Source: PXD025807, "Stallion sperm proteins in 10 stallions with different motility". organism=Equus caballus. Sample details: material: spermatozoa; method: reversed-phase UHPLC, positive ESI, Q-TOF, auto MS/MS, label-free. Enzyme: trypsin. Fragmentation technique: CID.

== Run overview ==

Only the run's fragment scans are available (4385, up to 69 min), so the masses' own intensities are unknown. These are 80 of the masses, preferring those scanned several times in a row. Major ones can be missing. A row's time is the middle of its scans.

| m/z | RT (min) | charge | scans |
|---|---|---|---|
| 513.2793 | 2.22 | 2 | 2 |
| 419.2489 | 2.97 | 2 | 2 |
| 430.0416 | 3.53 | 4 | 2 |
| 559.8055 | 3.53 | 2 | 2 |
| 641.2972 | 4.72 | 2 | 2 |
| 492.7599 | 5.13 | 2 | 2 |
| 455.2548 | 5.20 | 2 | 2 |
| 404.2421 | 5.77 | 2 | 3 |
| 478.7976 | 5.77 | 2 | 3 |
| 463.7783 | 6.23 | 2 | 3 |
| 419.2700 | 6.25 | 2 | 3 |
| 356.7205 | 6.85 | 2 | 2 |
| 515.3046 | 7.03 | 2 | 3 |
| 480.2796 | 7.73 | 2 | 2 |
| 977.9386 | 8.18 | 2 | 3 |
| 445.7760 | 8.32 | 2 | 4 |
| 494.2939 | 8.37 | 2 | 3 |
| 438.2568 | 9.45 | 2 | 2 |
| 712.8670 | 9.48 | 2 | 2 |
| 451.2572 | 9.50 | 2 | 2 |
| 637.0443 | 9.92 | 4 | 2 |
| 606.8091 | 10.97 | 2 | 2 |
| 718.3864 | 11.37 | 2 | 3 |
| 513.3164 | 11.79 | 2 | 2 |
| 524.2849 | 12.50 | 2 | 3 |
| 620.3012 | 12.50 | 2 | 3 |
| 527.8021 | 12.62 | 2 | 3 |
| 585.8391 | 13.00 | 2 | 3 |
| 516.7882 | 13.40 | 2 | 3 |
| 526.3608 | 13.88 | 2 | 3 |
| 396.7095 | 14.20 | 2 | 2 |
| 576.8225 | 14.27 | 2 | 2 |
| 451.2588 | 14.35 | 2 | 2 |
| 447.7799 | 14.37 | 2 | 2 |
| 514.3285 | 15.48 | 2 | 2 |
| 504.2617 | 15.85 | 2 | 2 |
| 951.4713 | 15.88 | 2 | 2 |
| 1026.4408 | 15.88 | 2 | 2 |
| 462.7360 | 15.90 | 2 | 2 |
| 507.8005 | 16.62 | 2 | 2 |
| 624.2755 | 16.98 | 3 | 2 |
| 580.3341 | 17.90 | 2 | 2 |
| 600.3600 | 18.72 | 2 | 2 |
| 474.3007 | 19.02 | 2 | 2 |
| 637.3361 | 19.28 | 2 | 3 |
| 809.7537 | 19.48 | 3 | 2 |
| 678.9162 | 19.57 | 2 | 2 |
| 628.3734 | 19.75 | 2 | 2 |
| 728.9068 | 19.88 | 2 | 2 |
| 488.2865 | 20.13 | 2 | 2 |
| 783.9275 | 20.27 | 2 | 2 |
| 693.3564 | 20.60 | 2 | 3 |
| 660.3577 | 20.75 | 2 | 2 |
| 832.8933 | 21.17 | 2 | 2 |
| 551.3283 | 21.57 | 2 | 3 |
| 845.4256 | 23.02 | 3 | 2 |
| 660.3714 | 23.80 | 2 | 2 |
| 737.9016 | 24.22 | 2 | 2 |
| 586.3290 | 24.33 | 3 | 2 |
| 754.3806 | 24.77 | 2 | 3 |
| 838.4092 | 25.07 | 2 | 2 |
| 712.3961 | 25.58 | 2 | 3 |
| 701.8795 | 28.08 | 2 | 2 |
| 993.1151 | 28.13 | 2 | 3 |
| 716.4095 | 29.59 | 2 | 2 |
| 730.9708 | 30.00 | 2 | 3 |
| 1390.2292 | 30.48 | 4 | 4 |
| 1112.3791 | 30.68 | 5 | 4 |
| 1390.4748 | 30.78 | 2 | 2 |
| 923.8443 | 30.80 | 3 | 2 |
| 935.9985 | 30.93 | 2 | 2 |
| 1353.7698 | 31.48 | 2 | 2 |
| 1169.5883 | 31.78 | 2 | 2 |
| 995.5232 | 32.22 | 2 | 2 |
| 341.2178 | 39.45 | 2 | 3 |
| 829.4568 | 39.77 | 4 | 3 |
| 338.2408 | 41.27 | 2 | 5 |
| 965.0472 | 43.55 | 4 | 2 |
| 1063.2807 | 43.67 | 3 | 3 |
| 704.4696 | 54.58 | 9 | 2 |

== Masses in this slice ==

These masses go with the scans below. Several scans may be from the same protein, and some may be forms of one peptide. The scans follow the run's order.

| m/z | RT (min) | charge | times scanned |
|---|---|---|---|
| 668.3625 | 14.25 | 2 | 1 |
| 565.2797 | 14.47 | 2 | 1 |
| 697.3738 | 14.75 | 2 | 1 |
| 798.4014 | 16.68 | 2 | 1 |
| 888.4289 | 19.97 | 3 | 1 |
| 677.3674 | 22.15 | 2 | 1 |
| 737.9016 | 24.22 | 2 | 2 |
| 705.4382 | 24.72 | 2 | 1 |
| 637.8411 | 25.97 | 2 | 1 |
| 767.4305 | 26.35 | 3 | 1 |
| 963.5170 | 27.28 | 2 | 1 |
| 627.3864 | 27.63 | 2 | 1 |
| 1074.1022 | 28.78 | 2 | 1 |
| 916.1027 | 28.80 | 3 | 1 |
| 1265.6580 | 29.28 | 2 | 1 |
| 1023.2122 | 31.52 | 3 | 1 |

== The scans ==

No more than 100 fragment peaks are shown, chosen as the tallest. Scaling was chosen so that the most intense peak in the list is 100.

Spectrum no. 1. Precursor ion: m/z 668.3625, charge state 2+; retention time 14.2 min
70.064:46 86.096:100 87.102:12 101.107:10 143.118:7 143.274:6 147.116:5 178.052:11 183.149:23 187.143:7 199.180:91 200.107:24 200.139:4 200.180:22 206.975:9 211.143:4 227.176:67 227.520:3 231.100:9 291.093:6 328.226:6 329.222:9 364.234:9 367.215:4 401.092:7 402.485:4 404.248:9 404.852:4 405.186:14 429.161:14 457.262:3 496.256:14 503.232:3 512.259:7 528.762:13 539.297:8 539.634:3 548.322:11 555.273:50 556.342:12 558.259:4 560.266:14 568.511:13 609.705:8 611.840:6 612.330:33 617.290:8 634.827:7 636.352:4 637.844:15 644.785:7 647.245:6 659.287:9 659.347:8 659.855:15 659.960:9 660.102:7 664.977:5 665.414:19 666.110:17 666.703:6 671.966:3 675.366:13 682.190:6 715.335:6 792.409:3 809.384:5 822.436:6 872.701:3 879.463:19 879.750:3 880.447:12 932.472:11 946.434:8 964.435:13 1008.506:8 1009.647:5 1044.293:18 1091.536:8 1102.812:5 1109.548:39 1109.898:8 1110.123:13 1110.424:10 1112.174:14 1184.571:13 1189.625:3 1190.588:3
Match: IITEGFEAAKEK
Probability correct: 99%
From: Chaperonin containing TCP1 subunit 6A (CCT6A, F7CG77)
Annotated peaks: 86.096 is immonium L/I; 199.180 is a2; 227.176 is b2; 555.273 is y10²⁺; 1109.548 is y10; 879.463 is y8; 659.855 is prec-NH3²⁺; 675.366 is y6; 932.472 is b9; 101.107 is immonium K; 231.100 is int(TE); 404.248 is y3; 659.347 is prec-H2O²⁺; 1091.536 is y10-H2O; 1008.506 is y9; 822.436 is y7; 328.226 is b3; 147.116 is y1; 200.139 is int(AK); 1189.625 is b11; 457.262 is b4

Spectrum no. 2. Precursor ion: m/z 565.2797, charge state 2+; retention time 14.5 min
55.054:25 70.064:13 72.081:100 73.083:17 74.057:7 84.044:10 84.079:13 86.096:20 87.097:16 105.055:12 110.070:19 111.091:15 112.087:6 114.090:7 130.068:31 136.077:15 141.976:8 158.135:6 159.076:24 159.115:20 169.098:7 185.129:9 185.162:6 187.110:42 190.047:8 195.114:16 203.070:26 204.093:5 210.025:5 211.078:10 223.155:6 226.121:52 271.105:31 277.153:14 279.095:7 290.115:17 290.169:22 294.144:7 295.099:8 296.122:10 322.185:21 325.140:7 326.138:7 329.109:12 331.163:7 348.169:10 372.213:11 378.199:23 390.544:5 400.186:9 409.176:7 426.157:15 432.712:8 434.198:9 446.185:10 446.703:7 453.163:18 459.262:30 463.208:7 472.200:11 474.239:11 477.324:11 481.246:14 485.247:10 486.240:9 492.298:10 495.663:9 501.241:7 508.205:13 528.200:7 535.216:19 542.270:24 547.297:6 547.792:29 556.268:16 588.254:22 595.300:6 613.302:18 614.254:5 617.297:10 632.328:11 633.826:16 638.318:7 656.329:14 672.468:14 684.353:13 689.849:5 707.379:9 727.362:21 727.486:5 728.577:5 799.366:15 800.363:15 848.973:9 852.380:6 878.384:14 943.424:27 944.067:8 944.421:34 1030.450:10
Match: GTMIAAPDPEK
Probability correct: 85%
From: alpha-mannosidase (MAN2C1, F6YTG8)
Annotated peaks: 159.076 is b2; 727.362 is y7; 86.096 is immonium L/I; 290.115 is b3; 556.268 is prec-H2O²⁺; 656.329 is y6; 70.064 is immonium P; 474.239 is b5; 84.044 is immonium E-H2O; 486.240 is y9²⁺; 638.318 is y6-H2O

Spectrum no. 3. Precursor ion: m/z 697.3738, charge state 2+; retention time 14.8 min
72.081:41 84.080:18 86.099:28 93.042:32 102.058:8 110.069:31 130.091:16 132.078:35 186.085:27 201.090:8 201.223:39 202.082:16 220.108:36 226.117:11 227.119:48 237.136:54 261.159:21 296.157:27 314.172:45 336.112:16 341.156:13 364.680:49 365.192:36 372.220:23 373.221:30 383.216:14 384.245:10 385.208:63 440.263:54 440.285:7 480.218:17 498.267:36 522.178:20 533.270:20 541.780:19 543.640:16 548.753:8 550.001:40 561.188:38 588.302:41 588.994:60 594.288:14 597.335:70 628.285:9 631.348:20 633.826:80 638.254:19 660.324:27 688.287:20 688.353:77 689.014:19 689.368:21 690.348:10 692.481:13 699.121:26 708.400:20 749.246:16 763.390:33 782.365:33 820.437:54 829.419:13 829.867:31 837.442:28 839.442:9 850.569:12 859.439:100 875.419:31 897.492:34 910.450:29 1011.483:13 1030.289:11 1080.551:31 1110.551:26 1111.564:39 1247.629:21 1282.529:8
Match: AELAVFHQDVHK
Probability correct: 90%
From: alpha-mannosidase (MAN2C1, F6YTG8)
Annotated peaks: 688.353 is prec-H2O²⁺; 597.335 is y10²⁺; 385.208 is b4; 314.172 is b3; 72.081 is immonium V; 498.267 is y4; 763.390 is y6; 1080.551 is y9; 110.069 is immonium H; 910.450 is y7; 86.099 is immonium L/I; 296.157 is b3-H2O; 1110.551 is b10; 1247.629 is b11; 631.348 is b6; 84.080 is immonium K-NH3; 480.218 is int(HQDV); 1011.483 is b9; 201.090 is b2

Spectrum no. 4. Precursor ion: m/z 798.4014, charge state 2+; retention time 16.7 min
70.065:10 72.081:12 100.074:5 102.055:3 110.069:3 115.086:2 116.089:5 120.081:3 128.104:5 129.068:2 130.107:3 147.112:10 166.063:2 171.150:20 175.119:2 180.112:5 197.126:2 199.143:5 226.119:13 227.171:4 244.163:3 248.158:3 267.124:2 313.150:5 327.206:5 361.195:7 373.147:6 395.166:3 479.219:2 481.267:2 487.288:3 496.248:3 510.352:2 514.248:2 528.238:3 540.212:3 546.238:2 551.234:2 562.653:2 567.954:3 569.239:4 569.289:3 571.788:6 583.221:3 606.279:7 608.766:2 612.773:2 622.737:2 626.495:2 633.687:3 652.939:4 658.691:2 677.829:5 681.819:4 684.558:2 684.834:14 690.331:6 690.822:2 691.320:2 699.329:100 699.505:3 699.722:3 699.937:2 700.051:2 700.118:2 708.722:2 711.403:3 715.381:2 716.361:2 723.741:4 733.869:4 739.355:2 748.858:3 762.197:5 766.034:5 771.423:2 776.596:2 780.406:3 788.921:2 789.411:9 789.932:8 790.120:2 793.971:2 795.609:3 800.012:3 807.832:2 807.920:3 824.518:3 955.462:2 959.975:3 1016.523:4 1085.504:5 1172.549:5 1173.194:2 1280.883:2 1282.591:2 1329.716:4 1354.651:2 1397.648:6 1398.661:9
Match: VVPQSMTHFYSATK
Probability correct: 99%
From: Dehydrogenase/reductase SDR family member 11 (DHRS11, A0A9L0SVC9)
Annotated peaks: 699.329 is y12²⁺; 171.150 is a2; 226.119 is int(PQ); 72.081 is immonium V; 147.112 is y1; 70.065 is immonium P; 1398.661 is y12+i; 690.331 is y12-H2O²⁺; 1397.648 is y12; 1085.504 is y9; 313.150 is int(PQS); 1172.549 is y10; 199.143 is b2; 569.289 is y5; 248.158 is y2; 748.858 is y13²⁺; 120.081 is immonium F; 110.069 is immonium H; 691.320 is y12-NH3²⁺+i; 514.248 is b9²⁺; 1282.591 is y11-H2O; 690.822 is y12-NH3²⁺; 716.361 is y6

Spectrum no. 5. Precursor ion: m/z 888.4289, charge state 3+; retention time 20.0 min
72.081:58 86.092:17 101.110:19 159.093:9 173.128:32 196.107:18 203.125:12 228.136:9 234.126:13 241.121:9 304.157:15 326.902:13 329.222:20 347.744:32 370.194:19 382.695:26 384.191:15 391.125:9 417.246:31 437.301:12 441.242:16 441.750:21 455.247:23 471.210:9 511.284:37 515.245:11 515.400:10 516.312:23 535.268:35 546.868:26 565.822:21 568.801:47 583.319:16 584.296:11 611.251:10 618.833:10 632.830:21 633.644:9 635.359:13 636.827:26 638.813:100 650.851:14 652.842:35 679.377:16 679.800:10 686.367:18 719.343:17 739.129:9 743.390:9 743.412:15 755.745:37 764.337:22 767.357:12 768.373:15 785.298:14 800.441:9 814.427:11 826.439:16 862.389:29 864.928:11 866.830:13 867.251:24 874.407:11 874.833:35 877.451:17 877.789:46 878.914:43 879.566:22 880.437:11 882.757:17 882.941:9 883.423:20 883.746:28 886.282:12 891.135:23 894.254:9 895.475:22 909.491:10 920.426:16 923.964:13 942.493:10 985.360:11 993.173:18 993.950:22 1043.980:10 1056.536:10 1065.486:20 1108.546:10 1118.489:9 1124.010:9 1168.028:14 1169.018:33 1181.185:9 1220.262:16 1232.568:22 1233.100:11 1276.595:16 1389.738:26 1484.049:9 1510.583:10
Match: TVKVDEHVIDQGDDGDNFYVIER
Probability correct: 99%
From: cAMP-dependent protein kinase type II-alpha regulatory subunit (PRKAR2A, A0A3Q2GUY5)
Annotated peaks: 72.081 is immonium V; 568.801 is b10²⁺; 511.284 is b9²⁺; 173.128 is a2; 417.246 is y3; 862.389 is b16²⁺; 516.312 is y4; 764.337 is y13²⁺; 632.830 is b11²⁺; 329.222 is b3; 1065.486 is b19-H2O²⁺; 882.757 is prec-NH3³⁺; 826.439 is y6; 679.377 is y5; 304.157 is y2; 1168.028 is y20²⁺; 767.357 is b14-H2O²⁺; 1118.489 is y19²⁺; 1124.010 is b20²⁺

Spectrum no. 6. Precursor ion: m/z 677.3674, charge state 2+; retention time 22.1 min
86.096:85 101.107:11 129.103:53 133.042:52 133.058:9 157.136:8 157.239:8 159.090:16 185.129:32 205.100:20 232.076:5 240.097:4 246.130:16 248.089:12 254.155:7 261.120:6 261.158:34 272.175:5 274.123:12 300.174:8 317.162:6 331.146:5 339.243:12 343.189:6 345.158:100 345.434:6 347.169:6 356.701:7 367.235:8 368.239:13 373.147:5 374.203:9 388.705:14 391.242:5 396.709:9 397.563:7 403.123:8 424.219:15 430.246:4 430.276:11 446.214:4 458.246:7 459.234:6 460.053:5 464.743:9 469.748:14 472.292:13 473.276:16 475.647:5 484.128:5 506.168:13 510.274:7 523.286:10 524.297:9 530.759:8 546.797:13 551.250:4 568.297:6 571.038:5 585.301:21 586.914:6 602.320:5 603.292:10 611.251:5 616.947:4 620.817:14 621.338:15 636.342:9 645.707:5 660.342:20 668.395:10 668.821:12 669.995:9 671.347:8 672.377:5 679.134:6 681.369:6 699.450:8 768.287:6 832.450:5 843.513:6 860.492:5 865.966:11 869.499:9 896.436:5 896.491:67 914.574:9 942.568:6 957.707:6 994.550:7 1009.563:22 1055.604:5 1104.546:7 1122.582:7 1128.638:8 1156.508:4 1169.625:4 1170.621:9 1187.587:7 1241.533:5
Match: IAC(cam)LPYIVYKN
Probability correct: 99%
From: Insulin like 6 (INSL6, A0A9L0TE83)
Annotated peaks: 345.158 is b3; 86.096 is immonium L/I; 896.491 is y7; 133.042 is immonium C(cam); 261.158 is y2; 185.129 is b2; 1009.563 is y8; 585.301 is y9²⁺; 473.276 is int(PYIV); 424.219 is y3; 620.817 is y10²⁺; 101.107 is immonium K; 523.286 is y4; 636.342 is int(PYIVY); 157.136 is a2; 458.246 is b4; 317.162 is a3; 430.246 is a4; 1169.625 is y9

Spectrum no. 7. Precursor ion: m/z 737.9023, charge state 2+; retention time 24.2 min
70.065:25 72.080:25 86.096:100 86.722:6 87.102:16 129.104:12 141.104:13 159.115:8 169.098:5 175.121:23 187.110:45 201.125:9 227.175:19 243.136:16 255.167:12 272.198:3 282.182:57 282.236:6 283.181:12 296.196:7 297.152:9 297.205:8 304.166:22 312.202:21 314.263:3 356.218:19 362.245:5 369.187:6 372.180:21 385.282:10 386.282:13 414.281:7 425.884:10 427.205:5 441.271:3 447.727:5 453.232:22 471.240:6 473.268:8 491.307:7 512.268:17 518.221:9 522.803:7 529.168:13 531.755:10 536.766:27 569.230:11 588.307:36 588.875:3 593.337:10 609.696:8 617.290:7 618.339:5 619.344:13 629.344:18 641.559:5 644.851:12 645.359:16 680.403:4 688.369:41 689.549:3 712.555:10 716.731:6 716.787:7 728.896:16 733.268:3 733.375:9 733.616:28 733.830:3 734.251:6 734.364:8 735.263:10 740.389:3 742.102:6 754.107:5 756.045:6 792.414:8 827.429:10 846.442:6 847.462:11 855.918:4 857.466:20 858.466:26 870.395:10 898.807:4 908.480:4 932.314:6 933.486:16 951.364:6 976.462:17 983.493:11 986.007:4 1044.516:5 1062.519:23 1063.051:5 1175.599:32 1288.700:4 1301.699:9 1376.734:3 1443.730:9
Match: VSILESLDKWER
Probability correct: 99%
From: cAMP-dependent protein kinase type I-alpha regulatory subunit (PRKAR1A, A0A9L0TGY4)
Annotated peaks: 86.096 is immonium L/I; 282.182 is b3-H2O; 187.110 is b2; 688.369 is y11²⁺; 588.307 is y9²⁺; 1175.599 is y9; 72.080 is immonium V; 175.121 is y1; 1062.519 is y8; 304.166 is y2; 857.466 is b8; 227.175 is int(IL); 356.218 is int(ILE); 629.344 is b6; 728.896 is prec-H2O²⁺; 933.486 is y7; 243.136 is int(LE); 644.851 is y10²⁺; 531.755 is y8²⁺; 201.125 is int(SI); 733.375 is y5; 159.115 is a2; 846.442 is y6; 169.098 is b2-H2O; 618.339 is y4; 1044.516 is y8-H2O; 1288.700 is y10; 272.198 is a3

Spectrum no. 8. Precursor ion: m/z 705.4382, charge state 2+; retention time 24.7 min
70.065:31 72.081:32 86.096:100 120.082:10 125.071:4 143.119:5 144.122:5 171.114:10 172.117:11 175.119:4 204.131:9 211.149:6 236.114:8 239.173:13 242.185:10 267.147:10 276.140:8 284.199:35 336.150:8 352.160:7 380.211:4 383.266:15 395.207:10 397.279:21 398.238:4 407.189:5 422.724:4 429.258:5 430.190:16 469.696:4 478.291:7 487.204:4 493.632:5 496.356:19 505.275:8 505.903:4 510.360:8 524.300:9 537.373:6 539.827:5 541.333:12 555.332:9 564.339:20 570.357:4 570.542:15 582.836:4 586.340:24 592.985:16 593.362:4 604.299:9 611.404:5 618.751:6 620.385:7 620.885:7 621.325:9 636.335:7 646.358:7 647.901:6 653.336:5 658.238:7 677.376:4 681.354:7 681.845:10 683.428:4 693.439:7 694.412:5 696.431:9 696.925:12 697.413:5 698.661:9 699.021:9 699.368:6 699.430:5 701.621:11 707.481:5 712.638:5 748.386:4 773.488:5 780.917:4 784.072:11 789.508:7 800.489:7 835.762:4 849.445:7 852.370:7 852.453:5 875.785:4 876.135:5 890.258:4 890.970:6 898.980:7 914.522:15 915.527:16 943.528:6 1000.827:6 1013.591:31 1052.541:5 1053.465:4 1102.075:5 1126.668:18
Match: GLLIVNTLPWKR
Probability correct: 99%
From: alpha-mannosidase (MAN2C1, F6YTG8)
Annotated peaks: 86.096 is immonium L/I; 284.199 is b3; 72.081 is immonium V; 70.065 is immonium P; 1013.591 is y8; 586.340 is y4; 397.279 is b4; 496.356 is b5; 1126.668 is y9; 915.527 is y7+i; 914.522 is y7; 696.925 is prec-NH3²⁺; 171.114 is b2; 555.332 is y9-NH3²⁺; 696.431 is prec-H2O²⁺; 693.439 is b7-H2O; 800.489 is y6; 620.885 is y10²⁺+i; 620.385 is y10²⁺; 694.412 is b7-NH3; 699.430 is y5; 143.119 is a2; 593.362 is b6-NH3; 175.119 is y1

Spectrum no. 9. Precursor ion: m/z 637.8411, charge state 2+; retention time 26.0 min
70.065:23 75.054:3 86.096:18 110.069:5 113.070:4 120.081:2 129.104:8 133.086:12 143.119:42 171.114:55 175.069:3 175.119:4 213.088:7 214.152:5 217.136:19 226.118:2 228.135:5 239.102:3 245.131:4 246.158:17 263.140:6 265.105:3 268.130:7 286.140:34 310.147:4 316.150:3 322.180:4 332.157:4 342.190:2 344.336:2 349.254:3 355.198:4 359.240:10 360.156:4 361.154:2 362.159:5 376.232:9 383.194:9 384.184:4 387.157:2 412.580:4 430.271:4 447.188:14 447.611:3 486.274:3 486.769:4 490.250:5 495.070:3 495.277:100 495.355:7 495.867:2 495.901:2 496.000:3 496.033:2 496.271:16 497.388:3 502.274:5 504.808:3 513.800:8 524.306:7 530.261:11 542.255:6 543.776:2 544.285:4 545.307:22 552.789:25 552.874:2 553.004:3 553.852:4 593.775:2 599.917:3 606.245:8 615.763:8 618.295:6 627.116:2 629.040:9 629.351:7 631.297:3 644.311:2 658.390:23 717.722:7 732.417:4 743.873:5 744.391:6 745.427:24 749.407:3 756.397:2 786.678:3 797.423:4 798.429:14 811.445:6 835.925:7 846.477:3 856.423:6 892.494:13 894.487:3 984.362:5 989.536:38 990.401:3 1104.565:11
Match: GIDPFSLDALAR
Probability correct: 99%
From: a variant or close relative of Chaperonin containing TCP1 subunit 6A (CCT6A, F7CG77)
Annotated peaks: 495.277 is y9²⁺; 171.114 is b2; 143.119 is a2; 989.536 is y9; 286.140 is b3; 552.789 is y10²⁺; 745.427 is y7; 658.390 is y6; 70.065 is immonium P; 545.307 is y5; 217.136 is int(PF-CO); 86.096 is immonium L/I; 246.158 is y2; 447.188 is int(DPFS); 892.494 is y8; 1104.565 is y10; 530.261 is b5; 359.240 is y3; 383.194 is b4; 268.130 is b3-H2O; 213.088 is int(DP); 355.198 is a4; 486.769 is y9-NH3²⁺; 430.271 is y4; 245.131 is int(PF); 175.119 is y1; 360.156 is int(DPF); 544.285 is y10-NH3²⁺; 316.150 is int(SLD); 486.274 is y9-H2O²⁺; 543.776 is y10-H2O²⁺; 120.081 is immonium F

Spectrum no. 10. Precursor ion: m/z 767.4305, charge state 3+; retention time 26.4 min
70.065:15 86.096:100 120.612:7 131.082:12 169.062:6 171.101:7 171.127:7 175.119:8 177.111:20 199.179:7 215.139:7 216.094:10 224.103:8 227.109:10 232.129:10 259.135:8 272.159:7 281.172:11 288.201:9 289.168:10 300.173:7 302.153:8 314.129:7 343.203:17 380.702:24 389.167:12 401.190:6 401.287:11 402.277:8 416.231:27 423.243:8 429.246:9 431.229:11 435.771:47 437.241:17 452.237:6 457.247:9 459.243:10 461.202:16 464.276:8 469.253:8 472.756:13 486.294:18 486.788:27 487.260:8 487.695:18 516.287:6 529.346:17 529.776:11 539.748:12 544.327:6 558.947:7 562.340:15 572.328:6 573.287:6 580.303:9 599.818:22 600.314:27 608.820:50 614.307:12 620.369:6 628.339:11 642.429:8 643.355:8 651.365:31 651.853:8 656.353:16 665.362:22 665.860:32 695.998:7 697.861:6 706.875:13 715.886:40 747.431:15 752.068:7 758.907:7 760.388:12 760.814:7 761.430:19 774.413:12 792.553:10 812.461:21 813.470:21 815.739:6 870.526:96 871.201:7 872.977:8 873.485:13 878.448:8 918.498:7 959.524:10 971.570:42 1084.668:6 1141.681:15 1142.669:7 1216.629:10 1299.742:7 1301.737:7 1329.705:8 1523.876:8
Match: LAHHLGMIAGGTGITPMLQLIR
Probability correct: 99%
From: NADH-cytochrome b5 reductase (CYB5R2, A0A9L0TM57)
Annotated peaks: 86.096 is immonium L/I; 870.526 is y7; 608.820 is b13²⁺; 435.771 is y7²⁺; 971.570 is y8; 715.886 is b15²⁺; 665.860 is b14²⁺+i; 600.314 is b13-H2O²⁺+i; 380.702 is b7²⁺; 599.818 is b13-H2O²⁺; 665.362 is b14²⁺; 761.430 is prec-H2O³⁺; 486.294 is y8²⁺; 529.346 is y4; 437.241 is b8²⁺; 656.353 is b14-H2O²⁺; 562.340 is y10-H2O²⁺; 1141.681 is y10; 70.065 is immonium P; 873.485 is b8; 472.756 is b9²⁺; 706.875 is b15-H2O²⁺; 760.388 is b7; 401.287 is y3; 529.776 is b11²⁺; 1216.629 is b13; 459.243 is b4; 580.303 is b12²⁺; 288.201 is y2; 1329.705 is b14; 302.153 is int(LGM); 175.119 is y1; 1523.876 is y15-NH3; 642.429 is y5; 1299.742 is y12; 272.159 is int(TGI); 215.139 is int(IT); 572.328 is b5; 1084.668 is y9

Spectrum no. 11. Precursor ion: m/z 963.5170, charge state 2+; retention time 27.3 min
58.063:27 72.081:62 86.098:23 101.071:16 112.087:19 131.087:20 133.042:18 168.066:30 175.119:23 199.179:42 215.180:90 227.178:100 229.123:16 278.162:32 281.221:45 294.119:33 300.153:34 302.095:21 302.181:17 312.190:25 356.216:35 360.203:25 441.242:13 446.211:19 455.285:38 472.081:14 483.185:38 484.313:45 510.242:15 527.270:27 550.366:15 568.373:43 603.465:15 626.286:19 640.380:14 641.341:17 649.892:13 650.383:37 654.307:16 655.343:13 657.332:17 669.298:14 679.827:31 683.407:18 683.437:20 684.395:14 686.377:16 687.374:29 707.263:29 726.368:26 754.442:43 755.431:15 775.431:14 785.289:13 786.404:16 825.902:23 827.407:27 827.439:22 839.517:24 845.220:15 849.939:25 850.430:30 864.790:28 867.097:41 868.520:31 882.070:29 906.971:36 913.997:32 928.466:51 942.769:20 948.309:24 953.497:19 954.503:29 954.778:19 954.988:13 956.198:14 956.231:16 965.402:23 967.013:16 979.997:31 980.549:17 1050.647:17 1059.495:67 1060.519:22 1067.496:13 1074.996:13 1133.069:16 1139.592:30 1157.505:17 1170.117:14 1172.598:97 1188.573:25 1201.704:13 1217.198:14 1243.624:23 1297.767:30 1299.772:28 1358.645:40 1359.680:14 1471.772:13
Match: IIEVIDAIMTTAQSHQR
Probability correct: 99%
From: ATP-dependent 6-phosphofructokinase (PFKP, A0A3Q2H4G7)
Annotated peaks: 227.178 is b2; 1172.598 is y10; 1059.495 is y9; 72.081 is immonium V; 928.466 is y8; 568.373 is b5; 754.442 is b7; 199.179 is a2; 1358.645 is y12; 455.285 is b4; 906.971 is y16²⁺; 356.216 is b3; 679.827 is y12²⁺; 850.430 is y15²⁺; 954.503 is prec-H2O²⁺; 527.270 is y4; 827.407 is y7; 726.368 is y6; 175.119 is y1; 1243.624 is y11; 86.098 is immonium L/I; 112.087 is immonium R-NH3; 683.407 is b6; 980.549 is b9-H2O; 101.071 is immonium Q; 550.366 is b5-H2O; 510.242 is y4-NH3; 954.988 is prec-NH3²⁺

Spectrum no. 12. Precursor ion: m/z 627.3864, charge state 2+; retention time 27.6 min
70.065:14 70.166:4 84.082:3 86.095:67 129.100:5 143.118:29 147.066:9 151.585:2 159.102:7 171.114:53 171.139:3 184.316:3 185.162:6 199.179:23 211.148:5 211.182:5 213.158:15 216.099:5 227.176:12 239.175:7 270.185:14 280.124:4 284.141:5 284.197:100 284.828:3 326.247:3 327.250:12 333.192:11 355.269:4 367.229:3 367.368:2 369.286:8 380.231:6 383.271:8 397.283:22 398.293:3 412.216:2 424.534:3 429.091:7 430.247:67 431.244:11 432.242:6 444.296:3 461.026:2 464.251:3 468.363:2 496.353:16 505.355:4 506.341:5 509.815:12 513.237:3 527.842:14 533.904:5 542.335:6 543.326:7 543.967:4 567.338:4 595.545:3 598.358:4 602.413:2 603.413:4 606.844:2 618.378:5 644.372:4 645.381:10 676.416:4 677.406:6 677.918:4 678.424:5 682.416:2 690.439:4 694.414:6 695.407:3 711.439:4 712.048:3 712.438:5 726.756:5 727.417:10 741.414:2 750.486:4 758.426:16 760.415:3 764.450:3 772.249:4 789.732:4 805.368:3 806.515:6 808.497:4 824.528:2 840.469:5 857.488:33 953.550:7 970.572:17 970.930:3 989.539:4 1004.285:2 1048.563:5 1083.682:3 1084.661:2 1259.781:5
Compared with scan 8, this peptide measures about 156.10 Da lighter. Recurring here: scan 8's b2, b3, b4 and b5. Moved by the same mass: that scan's y4 to 430.247 (y3 here), y5 to 543.326 (y4 here), y6 to 644.372 (y5 here), y7 to 758.426 (y6 here), y8 to 857.488 (y7 here).
Match: GLLIVNTLPWK
Probability correct: 99%
From: alpha-mannosidase (MAN2C1, F6YTG8)
Annotated peaks: 284.197 is b3; 86.095 is immonium L/I; 430.247 is y3; 171.114 is b2; 857.488 is y7; 143.118 is a2; 199.179 is int(LL-CO); 397.283 is b4; 970.572 is y8; 758.426 is y6; 496.353 is b5; 70.065 is immonium P; 227.176 is int(LL); 333.192 is y2; 369.286 is a4; 543.326 is y4; 953.550 is y8-NH3; 806.515 is b8-H2O; 542.335 is y9²⁺; 694.414 is b7-NH3; 284.141 is int(PW); 618.378 is prec-H2O²⁺; 216.099 is int(NT); 840.469 is y7-NH3; 644.372 is y5; 711.439 is b7; 84.082 is immonium K-NH3; 326.247 is int(LIV); 824.528 is b8

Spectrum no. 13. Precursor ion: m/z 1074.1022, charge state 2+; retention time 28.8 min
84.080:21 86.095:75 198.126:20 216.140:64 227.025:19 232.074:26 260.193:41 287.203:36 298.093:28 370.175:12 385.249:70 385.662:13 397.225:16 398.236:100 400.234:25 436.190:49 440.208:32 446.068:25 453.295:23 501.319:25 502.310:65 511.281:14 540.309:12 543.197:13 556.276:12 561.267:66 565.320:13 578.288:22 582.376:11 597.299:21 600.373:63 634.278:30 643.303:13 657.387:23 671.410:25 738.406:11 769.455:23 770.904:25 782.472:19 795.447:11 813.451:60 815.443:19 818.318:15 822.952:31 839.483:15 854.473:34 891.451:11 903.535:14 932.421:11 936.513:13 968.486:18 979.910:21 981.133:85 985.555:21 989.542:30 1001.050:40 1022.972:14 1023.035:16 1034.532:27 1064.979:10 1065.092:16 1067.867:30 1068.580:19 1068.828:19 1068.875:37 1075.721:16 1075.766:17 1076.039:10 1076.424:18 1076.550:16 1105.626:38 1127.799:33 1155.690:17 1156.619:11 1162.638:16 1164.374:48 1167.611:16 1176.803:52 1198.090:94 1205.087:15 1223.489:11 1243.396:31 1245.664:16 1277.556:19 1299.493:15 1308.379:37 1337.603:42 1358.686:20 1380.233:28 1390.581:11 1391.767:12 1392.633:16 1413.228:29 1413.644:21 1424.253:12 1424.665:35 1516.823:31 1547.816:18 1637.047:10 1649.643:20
Match: SKVSVVGTGAVGMAC(cam)AVSILLK
Probability correct: 90%
From: L-lactate dehydrogenase (LDHAL6B, A0A9L0SXS2)
Annotated peaks: 86.095 is immonium L/I; 600.373 is b6; 260.193 is y2; 1001.050 is b21²⁺; 1105.626 is y10; 287.203 is a3; 657.387 is b7; 84.080 is immonium K-NH3; 985.555 is b11; 198.126 is b2-H2O; 815.443 is y17-NH3²⁺; 1547.816 is y16; 1162.638 is y11; 1065.092 is prec-H2O²⁺; 903.535 is y8; 1156.619 is b13-NH3

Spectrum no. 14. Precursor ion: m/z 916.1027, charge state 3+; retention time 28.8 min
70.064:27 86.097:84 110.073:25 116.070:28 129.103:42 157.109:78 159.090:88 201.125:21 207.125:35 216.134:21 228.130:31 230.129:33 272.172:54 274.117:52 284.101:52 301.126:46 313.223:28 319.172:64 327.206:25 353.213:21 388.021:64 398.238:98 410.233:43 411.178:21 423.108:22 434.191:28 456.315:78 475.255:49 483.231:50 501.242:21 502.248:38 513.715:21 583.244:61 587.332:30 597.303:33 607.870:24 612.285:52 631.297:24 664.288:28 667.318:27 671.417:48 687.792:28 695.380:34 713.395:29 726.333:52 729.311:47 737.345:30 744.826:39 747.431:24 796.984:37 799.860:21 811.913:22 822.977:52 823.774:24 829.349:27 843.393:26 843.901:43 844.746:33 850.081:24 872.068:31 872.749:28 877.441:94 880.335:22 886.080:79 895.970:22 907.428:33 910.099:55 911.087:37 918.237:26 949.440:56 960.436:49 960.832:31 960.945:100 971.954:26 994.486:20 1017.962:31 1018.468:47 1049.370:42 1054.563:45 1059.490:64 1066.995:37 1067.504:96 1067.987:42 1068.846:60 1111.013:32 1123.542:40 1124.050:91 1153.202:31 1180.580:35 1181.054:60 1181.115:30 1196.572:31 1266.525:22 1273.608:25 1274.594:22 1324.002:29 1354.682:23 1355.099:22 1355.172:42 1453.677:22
Match: LSWNLVNSFPHHTFFWEGLDGSR
Probability correct: 90%
From: alpha-mannosidase (MAN2C1, F6YTG8)
Annotated peaks: 960.945 is y16²⁺+i; 1124.050 is y19²⁺+i; 159.090 is immonium W; 86.097 is immonium L/I; 157.109 is y1-H2O; 319.172 is y3; 910.099 is prec-H2O³⁺; 726.333 is y12²⁺; 483.231 is b4-H2O; 960.436 is y16²⁺; 843.901 is y14²⁺+i; 1123.542 is y19²⁺; 1066.995 is y18²⁺; 1180.580 is y20²⁺; 695.380 is b6-H2O; 597.303 is b5-NH3; 713.395 is b6; 434.191 is y4; 70.064 is immonium P; 843.393 is y14²⁺; 110.073 is immonium H; 1273.608 is y21²⁺; 501.242 is b4; 201.125 is b2

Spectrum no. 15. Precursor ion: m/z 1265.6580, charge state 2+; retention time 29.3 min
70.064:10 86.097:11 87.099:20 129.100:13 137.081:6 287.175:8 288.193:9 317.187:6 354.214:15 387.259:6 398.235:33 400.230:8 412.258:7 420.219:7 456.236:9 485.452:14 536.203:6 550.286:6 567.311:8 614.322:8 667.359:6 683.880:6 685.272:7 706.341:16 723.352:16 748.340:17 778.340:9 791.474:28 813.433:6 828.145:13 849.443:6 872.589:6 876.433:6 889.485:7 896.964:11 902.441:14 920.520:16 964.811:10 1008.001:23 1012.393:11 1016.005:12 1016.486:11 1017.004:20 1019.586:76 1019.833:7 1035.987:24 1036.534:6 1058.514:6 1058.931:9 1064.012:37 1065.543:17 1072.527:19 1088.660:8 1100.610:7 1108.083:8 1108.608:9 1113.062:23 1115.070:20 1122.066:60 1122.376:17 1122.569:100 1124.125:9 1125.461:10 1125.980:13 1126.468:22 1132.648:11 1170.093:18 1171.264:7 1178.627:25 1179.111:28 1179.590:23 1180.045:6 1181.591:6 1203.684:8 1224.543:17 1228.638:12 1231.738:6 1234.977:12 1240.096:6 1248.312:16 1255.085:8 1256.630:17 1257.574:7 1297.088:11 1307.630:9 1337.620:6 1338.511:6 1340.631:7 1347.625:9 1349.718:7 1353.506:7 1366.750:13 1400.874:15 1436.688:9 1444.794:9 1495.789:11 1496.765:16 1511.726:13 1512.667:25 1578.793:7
Match: KGPAPLNLEVPSYEFTGDDLVIVG
Probability correct: 90%
From: Cytochrome b-c1 complex subunit Rieske, mitochondrial (UQCRFS1, F6QGE9)
Annotated peaks: 1122.569 is b21²⁺+i; 1019.586 is b10; 1122.066 is b21²⁺; 1064.012 is b20-NH3²⁺; 791.474 is b8; 1178.627 is b22²⁺; 1113.062 is b21-H2O²⁺; 1072.527 is b20²⁺; 1170.093 is b22-NH3²⁺; 1256.630 is prec-H2O²⁺; 920.520 is b9; 354.214 is b4; 1511.726 is y14; 1366.750 is b13; 1016.005 is b19²⁺; 86.097 is immonium L/I; 1495.789 is b14; 70.064 is immonium P; 288.193 is y3; 1203.684 is b12; 567.311 is int(PLNLE); 1349.718 is b13-NH3; 683.880 is b13²⁺; 387.259 is y4

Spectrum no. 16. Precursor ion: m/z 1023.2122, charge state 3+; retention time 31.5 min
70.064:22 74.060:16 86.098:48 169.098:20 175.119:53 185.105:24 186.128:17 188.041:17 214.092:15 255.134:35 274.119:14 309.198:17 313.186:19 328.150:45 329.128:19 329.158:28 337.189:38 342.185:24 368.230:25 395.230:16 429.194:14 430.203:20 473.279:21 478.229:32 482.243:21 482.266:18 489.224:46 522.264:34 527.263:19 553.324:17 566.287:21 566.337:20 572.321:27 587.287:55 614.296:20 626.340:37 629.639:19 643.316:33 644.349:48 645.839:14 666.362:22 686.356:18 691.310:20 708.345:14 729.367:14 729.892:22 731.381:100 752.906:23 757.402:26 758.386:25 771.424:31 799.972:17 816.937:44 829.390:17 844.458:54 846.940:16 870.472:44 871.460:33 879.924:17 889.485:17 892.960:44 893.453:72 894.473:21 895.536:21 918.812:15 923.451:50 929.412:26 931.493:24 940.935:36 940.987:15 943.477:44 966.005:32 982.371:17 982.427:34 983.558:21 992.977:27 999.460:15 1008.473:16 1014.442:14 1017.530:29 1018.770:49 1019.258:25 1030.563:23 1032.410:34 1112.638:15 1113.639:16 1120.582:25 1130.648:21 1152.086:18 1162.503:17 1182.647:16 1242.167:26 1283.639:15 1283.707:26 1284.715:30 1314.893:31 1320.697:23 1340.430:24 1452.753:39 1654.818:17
Match: MGVEAVVALLQATPETPAC(cam)VVSLSGNQAVR
Probability correct: 99%
From: ATP-dependent 6-phosphofructokinase (PFKP, A0A3Q2H4G7)
Annotated peaks: 731.381 is y7; 587.287 is b6; 844.458 is y8; 175.119 is y1; 86.098 is immonium L/I; 644.349 is y6; 328.150 is int(TPE); 943.477 is y18²⁺; 870.472 is b9; 892.960 is y17²⁺; 1284.715 is b13+i; 1017.530 is prec-NH3³⁺; 757.402 is b8; 1283.707 is b13; 931.493 is y9; 1030.563 is y10; 70.064 is immonium P; 473.279 is y4; 983.558 is b10; 614.296 is int(PAC(cam)VVS); 329.128 is int(PAC(cam)); 313.186 is int(LQA); 527.263 is int(PAC(cam)VV); 686.356 is b7; 1182.647 is b12; 74.060 is immonium T

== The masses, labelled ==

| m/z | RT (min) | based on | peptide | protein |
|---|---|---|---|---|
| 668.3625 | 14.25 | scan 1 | IITEGFEAAKEK | CCT6A |
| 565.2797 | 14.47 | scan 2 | GTMIAAPDPEK | MAN2C1 |
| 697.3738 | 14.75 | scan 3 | AELAVFHQDVHK | MAN2C1 |
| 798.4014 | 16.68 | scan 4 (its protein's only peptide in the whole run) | VVPQSMTHFYSATK | DHRS11 (rests on one peptide) |
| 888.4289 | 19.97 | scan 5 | TVKVDEHVIDQGDDGDNFYVIER | PRKAR2A |
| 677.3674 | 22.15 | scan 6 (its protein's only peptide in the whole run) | IAC(cam)LPYIVYKN | INSL6 (rests on one peptide) |
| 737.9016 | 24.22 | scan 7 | VSILESLDKWER | PRKAR1A |
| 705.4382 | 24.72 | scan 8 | GLLIVNTLPWKR | MAN2C1 |
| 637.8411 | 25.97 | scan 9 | GIDPFSLDALAR | a variant or close relative of CCT6A |
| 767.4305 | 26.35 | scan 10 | LAHHLGMIAGGTGITPMLQLIR | CYB5R2 |
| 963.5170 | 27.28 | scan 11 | IIEVIDAIMTTAQSHQR | PFKP |
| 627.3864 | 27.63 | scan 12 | GLLIVNTLPWK | MAN2C1 |
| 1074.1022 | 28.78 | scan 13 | SKVSVVGTGAVGMAC(cam)AVSILLK | LDHAL6B |
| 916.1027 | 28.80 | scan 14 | LSWNLVNSFPHHTFFWEGLDGSR | MAN2C1 |
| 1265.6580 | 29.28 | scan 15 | KGPAPLNLEVPSYEFTGDDLVIVG | UQCRFS1 |
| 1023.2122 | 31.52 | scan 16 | MGVEAVVALLQATPETPAC(cam)VVSLSGNQAVR | PFKP |

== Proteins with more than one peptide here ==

- Scans 1 and 9: 2 peptides of Chaperonin containing TCP1 subunit 6A (CCT6A, F7CG77) or of its close relatives.
- Scans 2, 3, 8, 12 and 14: 5 peptides of alpha-mannosidase (MAN2C1, F6YTG8). These scans cover residues 161-171, 178-189, 399-421 and 625-636 of its 1007 residues.
- Scans 11 and 16: 2 peptides of ATP-dependent 6-phosphofructokinase (PFKP, A0A3Q2H4G7). These scans cover residues 195-211 and 326-355 of its 842 residues.